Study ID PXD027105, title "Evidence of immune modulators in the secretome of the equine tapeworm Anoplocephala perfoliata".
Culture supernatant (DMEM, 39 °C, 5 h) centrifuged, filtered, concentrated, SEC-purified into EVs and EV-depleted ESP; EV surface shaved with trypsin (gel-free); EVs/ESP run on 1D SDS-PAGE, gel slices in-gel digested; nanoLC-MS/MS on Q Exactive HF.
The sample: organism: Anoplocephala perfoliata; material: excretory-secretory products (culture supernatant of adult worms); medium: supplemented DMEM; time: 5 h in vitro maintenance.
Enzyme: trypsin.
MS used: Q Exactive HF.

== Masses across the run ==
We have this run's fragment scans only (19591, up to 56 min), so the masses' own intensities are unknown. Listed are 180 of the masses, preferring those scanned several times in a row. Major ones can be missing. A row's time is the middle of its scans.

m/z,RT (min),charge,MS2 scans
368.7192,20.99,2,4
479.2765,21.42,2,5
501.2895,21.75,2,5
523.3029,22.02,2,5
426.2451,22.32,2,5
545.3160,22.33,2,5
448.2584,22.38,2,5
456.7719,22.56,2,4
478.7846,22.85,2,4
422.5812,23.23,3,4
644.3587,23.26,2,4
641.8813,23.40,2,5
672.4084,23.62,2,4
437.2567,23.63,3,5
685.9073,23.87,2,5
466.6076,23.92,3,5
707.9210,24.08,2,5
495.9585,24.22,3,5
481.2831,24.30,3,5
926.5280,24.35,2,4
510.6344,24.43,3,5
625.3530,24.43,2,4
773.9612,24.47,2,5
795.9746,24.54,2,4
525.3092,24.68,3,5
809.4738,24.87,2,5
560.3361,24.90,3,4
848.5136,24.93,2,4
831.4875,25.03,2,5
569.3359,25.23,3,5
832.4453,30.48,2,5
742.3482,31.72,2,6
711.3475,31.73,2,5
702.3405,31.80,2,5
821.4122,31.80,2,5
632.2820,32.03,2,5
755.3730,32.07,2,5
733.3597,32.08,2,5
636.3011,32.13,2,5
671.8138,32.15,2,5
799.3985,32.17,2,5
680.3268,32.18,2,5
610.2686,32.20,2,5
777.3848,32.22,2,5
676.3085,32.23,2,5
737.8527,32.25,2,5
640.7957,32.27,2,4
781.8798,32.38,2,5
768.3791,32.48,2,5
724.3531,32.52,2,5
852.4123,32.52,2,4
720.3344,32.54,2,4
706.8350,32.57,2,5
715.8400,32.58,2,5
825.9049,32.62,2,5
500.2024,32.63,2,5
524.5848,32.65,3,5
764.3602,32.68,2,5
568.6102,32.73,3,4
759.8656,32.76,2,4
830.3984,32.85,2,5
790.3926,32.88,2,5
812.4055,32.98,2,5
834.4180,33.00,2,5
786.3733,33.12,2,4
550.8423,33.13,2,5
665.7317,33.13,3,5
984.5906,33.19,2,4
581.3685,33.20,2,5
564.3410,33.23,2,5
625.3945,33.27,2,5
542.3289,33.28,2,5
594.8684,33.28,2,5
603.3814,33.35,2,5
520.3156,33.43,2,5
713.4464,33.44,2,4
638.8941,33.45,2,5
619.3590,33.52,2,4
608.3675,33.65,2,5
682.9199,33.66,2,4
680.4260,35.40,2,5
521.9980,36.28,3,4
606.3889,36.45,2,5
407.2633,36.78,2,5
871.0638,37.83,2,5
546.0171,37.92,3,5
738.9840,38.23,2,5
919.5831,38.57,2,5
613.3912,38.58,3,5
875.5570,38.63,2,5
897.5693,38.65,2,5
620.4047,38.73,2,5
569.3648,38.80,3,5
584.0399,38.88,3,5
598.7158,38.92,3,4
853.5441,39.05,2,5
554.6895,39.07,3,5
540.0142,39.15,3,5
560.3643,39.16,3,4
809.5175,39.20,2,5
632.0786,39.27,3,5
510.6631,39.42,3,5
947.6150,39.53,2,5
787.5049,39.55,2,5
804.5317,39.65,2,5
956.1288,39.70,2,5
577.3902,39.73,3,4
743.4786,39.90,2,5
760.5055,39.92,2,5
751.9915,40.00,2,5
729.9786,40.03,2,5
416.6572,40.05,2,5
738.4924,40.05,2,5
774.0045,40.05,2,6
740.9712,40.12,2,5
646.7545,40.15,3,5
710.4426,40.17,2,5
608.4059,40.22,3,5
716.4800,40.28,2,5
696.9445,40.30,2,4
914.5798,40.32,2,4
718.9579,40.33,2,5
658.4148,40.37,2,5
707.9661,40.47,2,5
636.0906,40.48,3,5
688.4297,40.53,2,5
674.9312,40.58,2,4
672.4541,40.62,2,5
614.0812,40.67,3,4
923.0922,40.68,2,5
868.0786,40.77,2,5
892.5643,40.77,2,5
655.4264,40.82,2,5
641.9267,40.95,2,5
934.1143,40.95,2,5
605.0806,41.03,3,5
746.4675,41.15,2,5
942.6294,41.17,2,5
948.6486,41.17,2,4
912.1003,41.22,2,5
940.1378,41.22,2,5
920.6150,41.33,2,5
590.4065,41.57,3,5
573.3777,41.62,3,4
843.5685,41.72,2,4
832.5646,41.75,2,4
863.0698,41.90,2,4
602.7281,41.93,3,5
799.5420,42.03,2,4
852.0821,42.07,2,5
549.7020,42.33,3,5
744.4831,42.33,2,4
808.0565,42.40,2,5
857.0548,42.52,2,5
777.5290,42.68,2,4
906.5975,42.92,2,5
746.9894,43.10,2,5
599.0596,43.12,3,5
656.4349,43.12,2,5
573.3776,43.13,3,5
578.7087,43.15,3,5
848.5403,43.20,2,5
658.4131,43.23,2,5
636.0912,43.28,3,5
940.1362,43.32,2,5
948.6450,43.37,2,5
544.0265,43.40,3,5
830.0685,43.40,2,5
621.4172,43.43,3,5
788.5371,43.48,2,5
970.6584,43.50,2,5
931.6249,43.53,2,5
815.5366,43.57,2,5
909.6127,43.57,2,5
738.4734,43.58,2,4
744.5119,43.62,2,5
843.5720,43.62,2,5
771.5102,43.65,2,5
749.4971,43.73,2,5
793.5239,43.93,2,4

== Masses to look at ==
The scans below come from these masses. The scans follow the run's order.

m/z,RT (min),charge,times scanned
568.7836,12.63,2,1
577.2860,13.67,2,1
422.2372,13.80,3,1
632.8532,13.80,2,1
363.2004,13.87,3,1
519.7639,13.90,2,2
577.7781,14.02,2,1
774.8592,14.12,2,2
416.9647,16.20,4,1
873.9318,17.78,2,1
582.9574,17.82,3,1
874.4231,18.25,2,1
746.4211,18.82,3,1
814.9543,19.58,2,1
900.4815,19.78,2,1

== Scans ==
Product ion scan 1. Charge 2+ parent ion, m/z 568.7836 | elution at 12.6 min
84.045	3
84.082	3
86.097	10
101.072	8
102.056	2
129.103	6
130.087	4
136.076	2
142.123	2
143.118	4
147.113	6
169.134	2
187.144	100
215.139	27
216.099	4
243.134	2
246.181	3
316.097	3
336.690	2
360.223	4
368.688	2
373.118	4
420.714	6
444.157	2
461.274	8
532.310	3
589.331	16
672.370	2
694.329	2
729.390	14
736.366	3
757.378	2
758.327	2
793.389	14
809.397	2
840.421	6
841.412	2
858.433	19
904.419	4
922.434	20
Peak labels: 147.113 = y1 +K, 246.181 = y2 +V, 360.223 = y3 +N, 461.274 = y4 +T, 532.310 = y5 +A, 589.331 = y6 +G, 736.366 = y7 +M(+15.99), 368.688 = y7(2+), 793.389 = y8 +G, 922.434 = y9 +E, 215.139 = b2 +TL, 129.103 = y1-H2O, 130.087 = y1-NH3, 672.370 = y7-CH4SO, 336.690 = y7-CH4SO(2+), 729.390 = y8-CH4SO, 858.433 = y9-CH4SO, 904.419 = y9-H2O, 187.144 = a2, 216.099 = internal TN, 243.134 = internal LE, 84.045 = imm(E-H2O), 84.082 = imm(K-NH3), 86.097 = imm(L/I), 102.056 = imm(E)
Likeliest peptide: TLEGM(+15.99)GATNVK
Confidence: secure, 99%

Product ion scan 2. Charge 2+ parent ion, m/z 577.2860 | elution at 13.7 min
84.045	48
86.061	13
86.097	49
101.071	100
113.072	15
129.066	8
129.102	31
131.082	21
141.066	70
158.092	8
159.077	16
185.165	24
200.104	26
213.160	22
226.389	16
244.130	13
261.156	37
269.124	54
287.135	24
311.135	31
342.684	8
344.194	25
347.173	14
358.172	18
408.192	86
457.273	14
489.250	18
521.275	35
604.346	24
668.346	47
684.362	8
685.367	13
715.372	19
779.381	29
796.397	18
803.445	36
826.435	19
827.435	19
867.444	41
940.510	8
Peak labels: 261.156 = y2 +NK, 408.192 = y3 +M(+15.99), 521.275 = y4 +I, 668.346 = y5 +F, 796.397 = y6 +Q, 867.444 = y7 +A, 159.077 = b2 +GT, 287.135 = b3 +Q, 358.172 = b4 +A, 129.102 = y1-H2O, 244.130 = y2-NH3, 344.194 = y3-CH4SO, 604.346 = y5-CH4SO, 779.381 = y6-NH3, 803.445 = y7-CH4SO, 141.066 = b2-H2O, 269.124 = b3-H2O, 131.082 = a2, 200.104 = internal QA, 347.173 = internal AQF, 84.045 = imm(Q-NH3), 86.097 = imm(L/I), 101.071 = imm(Q)
Likeliest peptide: GTQAQFIM(+15.99)NK
Confidence: secure, 99%

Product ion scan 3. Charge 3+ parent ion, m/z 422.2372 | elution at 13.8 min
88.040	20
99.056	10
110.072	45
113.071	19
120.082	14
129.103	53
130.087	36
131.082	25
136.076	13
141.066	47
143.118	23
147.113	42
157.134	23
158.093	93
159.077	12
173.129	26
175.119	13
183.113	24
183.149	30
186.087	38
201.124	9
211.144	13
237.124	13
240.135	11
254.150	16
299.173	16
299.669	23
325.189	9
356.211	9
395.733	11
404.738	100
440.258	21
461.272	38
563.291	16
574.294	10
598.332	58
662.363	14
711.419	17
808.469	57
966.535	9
Peak labels: 147.113 = y1 +K, 461.272 = y5, 598.332 = y6 +H, 299.669 = y6(2+), 711.419 = y7 +L, 356.211 = y7(2+), 808.469 = y8 +P, 404.738 = y8(2+), 440.258 = y9(2+) +A, 966.535 = y10 +S, 186.087 = b2 +NA, 299.173 = b3 +L, 129.103 = y1-H2O, 130.087 = y1-NH3, 395.733 = y8-H2O(2+), 158.093 = a2, 131.082 = internal SA-CO, 141.066 = internal SA-H2O, 159.077 = internal SA, 173.129 = internal LS-CO, 183.113 = internal LS-H2O, 183.149 = internal PL-CO, 201.124 = internal LS, 211.144 = internal PL, 563.291 = internal PLHSGA, 110.072 = imm(H)
Likeliest peptide: NALSAPLHSGAVK
Confidence: secure, 99%

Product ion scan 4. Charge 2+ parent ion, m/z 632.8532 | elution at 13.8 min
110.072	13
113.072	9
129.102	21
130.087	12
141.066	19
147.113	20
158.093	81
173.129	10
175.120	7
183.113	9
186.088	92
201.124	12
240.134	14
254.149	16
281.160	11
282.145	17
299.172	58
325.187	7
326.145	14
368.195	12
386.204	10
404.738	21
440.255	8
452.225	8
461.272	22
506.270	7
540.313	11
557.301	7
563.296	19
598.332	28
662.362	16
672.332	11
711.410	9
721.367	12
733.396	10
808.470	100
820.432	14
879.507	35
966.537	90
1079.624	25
Same neutral mass as scan 3, in a different charge state and at about the same time. Shared peaks include that scan's y1, y5, y6, y7, y8, y8(2+), y9(2+) and y10.
Peak labels: 147.113 = y1 +K, 461.272 = y5, 598.332 = y6 +H, 711.410 = y7 +L, 808.470 = y8 +P, 404.738 = y8(2+), 879.507 = y9 +A, 440.255 = y9(2+), 966.537 = y10 +S, 1079.624 = y11 +L, 540.313 = y11(2+), 186.088 = b2 +NA, 299.172 = b3 +L, 386.204 = b4 +S, 129.102 = y1-H2O, 130.087 = y1-NH3, 281.160 = b3-H2O, 282.145 = b3-NH3, 368.195 = b4-H2O, 158.093 = a2, 173.129 = internal LS-CO, 183.113 = internal LS-H2O, 201.124 = internal LS, 563.296 = internal PLHSGA, 110.072 = imm(H)
Likeliest peptide: NALSAPLHSGAVK
Confidence: secure, 99%

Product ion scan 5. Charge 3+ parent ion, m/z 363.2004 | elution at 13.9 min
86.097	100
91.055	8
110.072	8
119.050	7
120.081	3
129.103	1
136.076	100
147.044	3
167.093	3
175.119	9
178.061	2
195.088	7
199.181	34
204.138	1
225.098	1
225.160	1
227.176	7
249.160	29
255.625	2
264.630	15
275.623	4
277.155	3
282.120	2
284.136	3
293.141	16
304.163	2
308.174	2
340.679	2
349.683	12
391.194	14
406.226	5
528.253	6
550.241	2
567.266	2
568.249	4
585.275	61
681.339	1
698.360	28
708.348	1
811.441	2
Peak labels: 175.119 = y1 +R, 304.163 = y2 +E, 391.194 = y3 +S, 528.253 = y4 +H, 264.630 = y4(2+), 585.275 = y5 +G, 293.141 = y5(2+), 698.360 = y6 +I, 349.683 = y6(2+), 811.441 = y7 +I, 406.226 = y7(2+), 277.155 = b2 +YI, 255.625 = y4-H2O(2+), 567.266 = y5-H2O, 568.249 = y5-NH3, 284.136 = y5-H2O(2+), 681.339 = y6-NH3, 340.679 = y6-H2O(2+), 249.160 = a2, 167.093 = internal GH-CO, 195.088 = internal GH, 199.181 = internal II-CO, 225.098 = internal HS, 227.176 = internal II, 282.120 = internal GHS, 308.174 = internal IGH, 86.097 = imm(L/I), 110.072 = imm(H), 136.076 = imm(Y)
Likeliest peptide: YIIIGHSER
Confidence: secure, 99%

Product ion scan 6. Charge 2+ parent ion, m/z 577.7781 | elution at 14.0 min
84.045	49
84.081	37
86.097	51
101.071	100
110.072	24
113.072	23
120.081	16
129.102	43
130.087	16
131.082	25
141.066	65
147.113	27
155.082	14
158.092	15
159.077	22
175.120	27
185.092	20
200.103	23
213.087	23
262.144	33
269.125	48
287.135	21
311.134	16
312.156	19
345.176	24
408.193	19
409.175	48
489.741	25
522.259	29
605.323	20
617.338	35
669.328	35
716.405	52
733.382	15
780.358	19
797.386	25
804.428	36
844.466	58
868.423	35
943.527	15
Relative to scan 2, the neutral mass is about 0.98 Da heavier. The peaks in common include scan 2's b2 and b3. Moved by the same mass: scan 2's y3 to 409.175, y4 to 522.259, y5 to 669.328, y6 to 797.386, y7 to 868.423.
Peak labels: 147.113 = y1 +K, 409.175 = y3 +M(+15.99)N(+0.98), 522.259 = y4 +I, 669.328 = y5 +F, 797.386 = y6 +Q, 868.423 = y7 +A, 159.077 = b2 +GT, 287.135 = b3 +Q, 129.102 = y1-H2O, 130.087 = y1-NH3, 345.176 = y3-CH4SO, 733.382 = y6-CH4SO, 780.358 = y6-NH3, 804.428 = y7-CH4SO, 141.066 = b2-H2O, 269.125 = b3-H2O, 131.082 = a2, 200.103 = internal QA, 408.193 = internal FIM(+15.99), 84.045 = imm(Q-NH3), 84.081 = imm(K-NH3), 86.097 = imm(L/I), 101.071 = imm(Q), 120.081 = imm(F)
Likeliest peptide: GTQAQFIM(+15.99)N(+0.98)K
Confidence: secure, 99%

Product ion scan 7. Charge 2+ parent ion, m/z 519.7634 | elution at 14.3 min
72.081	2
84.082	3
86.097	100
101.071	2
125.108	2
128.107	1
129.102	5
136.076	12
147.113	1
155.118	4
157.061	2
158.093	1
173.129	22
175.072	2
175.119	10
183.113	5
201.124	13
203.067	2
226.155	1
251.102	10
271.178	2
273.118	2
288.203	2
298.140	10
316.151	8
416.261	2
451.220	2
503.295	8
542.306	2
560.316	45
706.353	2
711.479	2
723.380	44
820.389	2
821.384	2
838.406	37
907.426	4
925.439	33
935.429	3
Peak labels: 175.119 = y1 +R, 288.203 = y2 +L, 416.261 = y3 +Q, 503.295 = y4 +S, 560.316 = y5 +G, 723.380 = y6 +Y, 838.406 = y7 +D, 925.439 = y8 +S, 201.124 = b2 +LS, 316.151 = b3 +D, 158.093 = y1-NH3, 271.178 = y2-NH3, 542.306 = y5-H2O, 706.353 = y6-NH3, 820.389 = y7-H2O, 821.384 = y7-NH3, 907.426 = y8-H2O, 183.113 = b2-H2O, 298.140 = b3-H2O, 173.129 = a2, 175.072 = internal SD-CO, 203.067 = internal SD, 273.118 = internal GSQ, 86.097 = imm(L/I), 101.071 = imm(Q), 136.076 = imm(Y)
Likeliest peptide: LSDYGSQLR
Confidence: secure, 99%

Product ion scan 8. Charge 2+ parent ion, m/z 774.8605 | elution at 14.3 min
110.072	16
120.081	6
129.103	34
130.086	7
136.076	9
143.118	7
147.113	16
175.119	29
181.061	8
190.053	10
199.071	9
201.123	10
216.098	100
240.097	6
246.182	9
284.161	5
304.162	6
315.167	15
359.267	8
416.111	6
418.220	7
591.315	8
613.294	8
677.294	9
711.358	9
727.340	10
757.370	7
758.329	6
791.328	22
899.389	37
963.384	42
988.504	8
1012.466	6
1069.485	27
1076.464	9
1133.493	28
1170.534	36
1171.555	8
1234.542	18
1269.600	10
Peak labels: 175.119 = y1 +R, 304.162 = y2 +E, 677.294 = y5 +PEM(+15.99), 963.384 = y8 +GDN, 1076.464 = y9 +L, 1133.493 = y10 +G, 1234.542 = y11 +T, 216.098 = b2 +SQ, 315.167 = b3 +V, 613.294 = y5-CH4SO, 727.340 = y6-CH4SO, 899.389 = y8-CH4SO, 1012.466 = y9-CH4SO, 1069.485 = y10-CH4SO, 1170.534 = y11-CH4SO, 1269.600 = y12-CH4SO, 199.071 = b2-NH3, 201.123 = internal VT
Likeliest peptide: SQVTGLGDNPEM(+15.99)ER
Confidence: probable, 90%

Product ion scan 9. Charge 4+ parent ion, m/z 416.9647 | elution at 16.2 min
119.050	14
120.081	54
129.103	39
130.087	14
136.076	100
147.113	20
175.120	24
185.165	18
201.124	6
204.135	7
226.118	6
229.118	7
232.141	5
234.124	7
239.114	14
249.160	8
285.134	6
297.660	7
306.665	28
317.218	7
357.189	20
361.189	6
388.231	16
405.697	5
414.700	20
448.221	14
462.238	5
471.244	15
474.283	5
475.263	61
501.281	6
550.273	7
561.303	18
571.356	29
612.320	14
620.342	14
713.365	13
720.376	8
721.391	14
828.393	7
Peak labels: 175.120 = y1 +R, 232.141 = y2 +G, 388.231 = y4 +GV, 475.263 = y5 +S, 612.320 = y6 +H, 306.665 = y6(2+), 713.365 = y7 +T, 357.189 = y7(2+), 828.393 = y8 +D, 414.700 = y8(2+), 471.244 = y9(2+) +L, 448.221 = b4, 561.303 = b5 +L, 297.660 = y6-H2O(2+), 405.697 = y8-H2O(2+), 462.238 = y9-H2O(2+), 226.118 = b2-H2O, 201.124 = internal LD-CO, 229.118 = internal LD, 239.114 = internal TH, 120.081 = imm(F), 136.076 = imm(Y)
Likeliest peptide: DKGFLYLDTHSGVGR
Confidence: secure, 99%

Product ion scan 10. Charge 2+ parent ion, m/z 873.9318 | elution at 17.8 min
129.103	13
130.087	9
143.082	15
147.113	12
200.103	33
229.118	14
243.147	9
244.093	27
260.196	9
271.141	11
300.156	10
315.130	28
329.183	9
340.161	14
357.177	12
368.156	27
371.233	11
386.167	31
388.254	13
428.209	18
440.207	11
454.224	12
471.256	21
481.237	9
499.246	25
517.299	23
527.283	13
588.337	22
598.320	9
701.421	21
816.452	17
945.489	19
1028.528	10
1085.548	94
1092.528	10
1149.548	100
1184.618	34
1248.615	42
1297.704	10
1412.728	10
Peak labels: 147.113 = y1 +K, 260.196 = y2 +I, 388.254 = y3 +Q, 517.299 = y4 +E, 588.337 = y5 +A, 701.421 = y6 +L, 816.452 = y7 +D, 945.489 = y8 +E, 1092.528 = y9 +M(+15.99), 1149.548 = y10 +G, 1248.615 = y11 +V, 143.082 = b2 +AA, 200.103 = b3 +G, 271.141 = b4 +A, 386.167 = b5 +D, 598.320 = b7 +LV, 129.103 = y1-H2O, 130.087 = y1-NH3, 371.233 = y3-NH3, 1028.528 = y9-CH4SO, 1085.548 = y10-CH4SO, 1184.618 = y11-CH4SO, 1297.704 = y12-CH4SO, 1412.728 = y13-CH4SO, 368.156 = b5-H2O, 481.237 = b6-H2O, 243.147 = a4, 229.118 = internal DL, 244.093 = internal GAD, 300.156 = internal ADL, 315.130 = internal AGAD, 357.177 = internal GADL
Likeliest peptide: AAGADLVGM(+15.99)EDLAEQIK
Confidence: secure, 99%

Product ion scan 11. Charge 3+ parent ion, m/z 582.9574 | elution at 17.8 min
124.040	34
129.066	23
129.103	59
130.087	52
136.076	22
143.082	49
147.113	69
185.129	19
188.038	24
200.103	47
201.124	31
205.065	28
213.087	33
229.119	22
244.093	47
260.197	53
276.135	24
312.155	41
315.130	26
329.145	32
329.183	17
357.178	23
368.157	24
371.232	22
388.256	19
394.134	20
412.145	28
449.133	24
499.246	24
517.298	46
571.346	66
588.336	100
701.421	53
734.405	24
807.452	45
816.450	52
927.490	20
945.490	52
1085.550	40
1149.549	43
The same neutral mass as scan 10, in a different charge state and at about the same time. The peaks in common include that scan's y2, y3, y4, y5, y6, y7, y8 and y10.
Peak labels: 147.113 = y1 +K, 260.197 = y2 +I, 388.256 = y3 +Q, 517.298 = y4 +E, 588.336 = y5 +A, 701.421 = y6 +L, 816.450 = y7 +D, 945.490 = y8 +E, 1149.549 = y10 +GM(+15.99), 143.082 = b2 +AA, 200.103 = b3 +G, 129.103 = y1-H2O, 130.087 = y1-NH3, 371.232 = y3-NH3, 1085.550 = y10-CH4SO, 368.157 = b5-H2O, 129.066 = internal AG, 185.129 = internal LA, 201.124 = internal DL-CO, 205.065 = internal GM(+15.99), 229.119 = internal DL, 244.093 = internal GAD, 315.130 = internal AGAD, 329.145 = internal AEQ, 357.178 = internal GADL, 449.133 = internal GM(+15.99)ED
Likeliest peptide: AAGADLVGM(+15.99)EDLAEQIK
Confidence: secure, 99%

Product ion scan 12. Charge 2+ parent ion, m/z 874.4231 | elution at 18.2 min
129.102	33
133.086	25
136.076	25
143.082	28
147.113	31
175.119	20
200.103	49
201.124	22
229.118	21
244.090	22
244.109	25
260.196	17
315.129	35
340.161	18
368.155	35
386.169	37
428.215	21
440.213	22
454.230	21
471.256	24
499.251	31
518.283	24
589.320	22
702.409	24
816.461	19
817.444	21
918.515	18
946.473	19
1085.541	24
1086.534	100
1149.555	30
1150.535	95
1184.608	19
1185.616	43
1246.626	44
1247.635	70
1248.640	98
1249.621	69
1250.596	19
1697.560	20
Against scan 11, this peptide measures about 0.98 Da heavier. The peaks in common include that scan's b2, b3, y1 and y2. Moved by the same mass: that scan's y4 to 518.283, y5 to 589.320, y6 to 702.409, y8 to 946.473, y10 to 1150.535.
Peak labels: 147.113 = y1 +K, 260.196 = y2 +I, 518.283 = y4 +EQ(+0.98), 589.320 = y5 +A, 702.409 = y6 +L, 946.473 = y8 +ED, 1150.535 = y10 +GM(+15.99), 143.082 = b2 +AA, 200.103 = b3 +G, 386.169 = b5 +AD, 499.251 = b6 +L, 129.102 = y1-H2O, 1086.534 = y10-CH4SO, 368.155 = b5-H2O, 471.256 = a6, 315.129 = internal AGAD
Likeliest peptide: AAGADLVGM(+15.99)EDLAEQ(+0.98)IK
Confidence: secure, 98%

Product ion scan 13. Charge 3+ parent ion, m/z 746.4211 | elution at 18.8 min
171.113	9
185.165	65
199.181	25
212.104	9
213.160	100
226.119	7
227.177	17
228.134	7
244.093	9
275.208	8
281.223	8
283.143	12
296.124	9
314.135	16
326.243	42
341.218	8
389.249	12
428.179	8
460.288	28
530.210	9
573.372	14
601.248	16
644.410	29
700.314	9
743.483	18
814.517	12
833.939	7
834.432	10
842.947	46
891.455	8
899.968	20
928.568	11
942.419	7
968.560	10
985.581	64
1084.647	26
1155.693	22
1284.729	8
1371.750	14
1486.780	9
Peak labels: 275.208 = y2 +KK, 389.249 = y3 +N, 460.288 = y4 +A, 573.372 = y5 +I, 644.410 = y6 +A, 743.483 = y7 +V, 814.517 = y8 +A, 985.581 = y10 +GN, 1084.647 = y11 +V, 1155.693 = y12 +A, 1284.729 = y13 +E, 1371.750 = y14 +S, 1486.780 = y15 +D, 842.947 = y17(2+) +PT, 899.968 = y18(2+) +N, 213.160 = b2 +VL, 326.243 = b3 +L, 968.560 = y10-NH3, 833.939 = y17-H2O(2+), 834.432 = y17-NH3(2+), 891.455 = y18-NH3(2+), 185.165 = a2, 171.113 = internal AV, 199.181 = internal LL-CO, 212.104 = internal NP, 227.177 = internal LL, 228.134 = internal IN, 296.124 = internal PTD-H2O, 314.135 = internal PTD, 341.218 = internal LIN, 428.179 = internal NPTD, 530.210 = internal PTDSE, 601.248 = internal PTDSEA
Likeliest peptide: VLLINPTDSEAVGNAVAIANKK
Confidence: secure, 99%

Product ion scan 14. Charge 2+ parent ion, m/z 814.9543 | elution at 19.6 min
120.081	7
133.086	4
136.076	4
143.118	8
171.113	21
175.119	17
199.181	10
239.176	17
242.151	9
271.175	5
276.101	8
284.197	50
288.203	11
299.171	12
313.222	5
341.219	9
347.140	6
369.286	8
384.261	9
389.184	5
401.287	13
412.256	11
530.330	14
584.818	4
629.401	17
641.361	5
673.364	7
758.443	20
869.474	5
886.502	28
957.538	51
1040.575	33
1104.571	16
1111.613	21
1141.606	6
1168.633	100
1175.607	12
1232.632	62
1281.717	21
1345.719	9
Peak labels: 175.119 = y1 +R, 288.203 = y2 +L, 401.287 = y3 +I, 530.330 = y4 +E, 629.401 = y5 +V, 758.443 = y6 +E, 886.502 = y7 +Q, 957.538 = y8 +A, 1104.571 = y9 +M(+15.99), 1175.607 = y10 +A, 1232.632 = y11 +G, 1345.719 = y12 +I, 673.364 = y12(2+), 171.113 = b2 +IG, 284.197 = b3 +I, 271.175 = y2-NH3, 384.261 = y3-NH3, 869.474 = y7-NH3, 1040.575 = y9-CH4SO, 1111.613 = y10-CH4SO, 1168.633 = y11-CH4SO, 1281.717 = y12-CH4SO, 641.361 = y12-CH4SO(2+), 143.118 = a2, 242.151 = internal IGA, 276.101 = internal GAM(+15.99), 341.219 = internal GIIG, 347.140 = internal M(+15.99)AQ, 389.184 = internal IGAM(+15.99)
Likeliest peptide: IGIIGAM(+15.99)AQEVEILR
Confidence: secure, 99%

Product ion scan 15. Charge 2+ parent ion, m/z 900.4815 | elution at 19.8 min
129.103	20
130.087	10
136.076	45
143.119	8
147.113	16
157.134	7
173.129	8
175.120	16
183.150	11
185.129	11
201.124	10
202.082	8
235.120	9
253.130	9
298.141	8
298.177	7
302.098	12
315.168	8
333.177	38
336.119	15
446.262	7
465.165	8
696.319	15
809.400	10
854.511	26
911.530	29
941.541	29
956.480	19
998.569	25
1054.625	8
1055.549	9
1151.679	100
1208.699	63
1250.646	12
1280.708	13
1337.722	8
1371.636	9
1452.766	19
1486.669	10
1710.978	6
Peak labels: none made
Likeliest peptide: no reliable match

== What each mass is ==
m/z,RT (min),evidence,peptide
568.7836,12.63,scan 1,TLEGM(+15.99)GATNVK
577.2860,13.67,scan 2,GTQAQFIM(+15.99)NK
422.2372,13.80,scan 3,NALSAPLHSGAVK
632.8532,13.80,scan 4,NALSAPLHSGAVK
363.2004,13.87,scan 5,YIIIGHSER
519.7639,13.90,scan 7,LSDYGSQLR
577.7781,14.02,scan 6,GTQAQFIM(+15.99)N(+0.98)K
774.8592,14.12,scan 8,SQVTGLGDNPEM(+15.99)ER
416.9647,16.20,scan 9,DKGFLYLDTHSGVGR
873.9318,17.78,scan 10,AAGADLVGM(+15.99)EDLAEQIK
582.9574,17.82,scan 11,AAGADLVGM(+15.99)EDLAEQIK
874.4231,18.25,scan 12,AAGADLVGM(+15.99)EDLAEQ(+0.98)IK
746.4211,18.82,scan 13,VLLINPTDSEAVGNAVAIANKK
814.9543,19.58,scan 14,IGIIGAM(+15.99)AQEVEILR
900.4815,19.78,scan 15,no label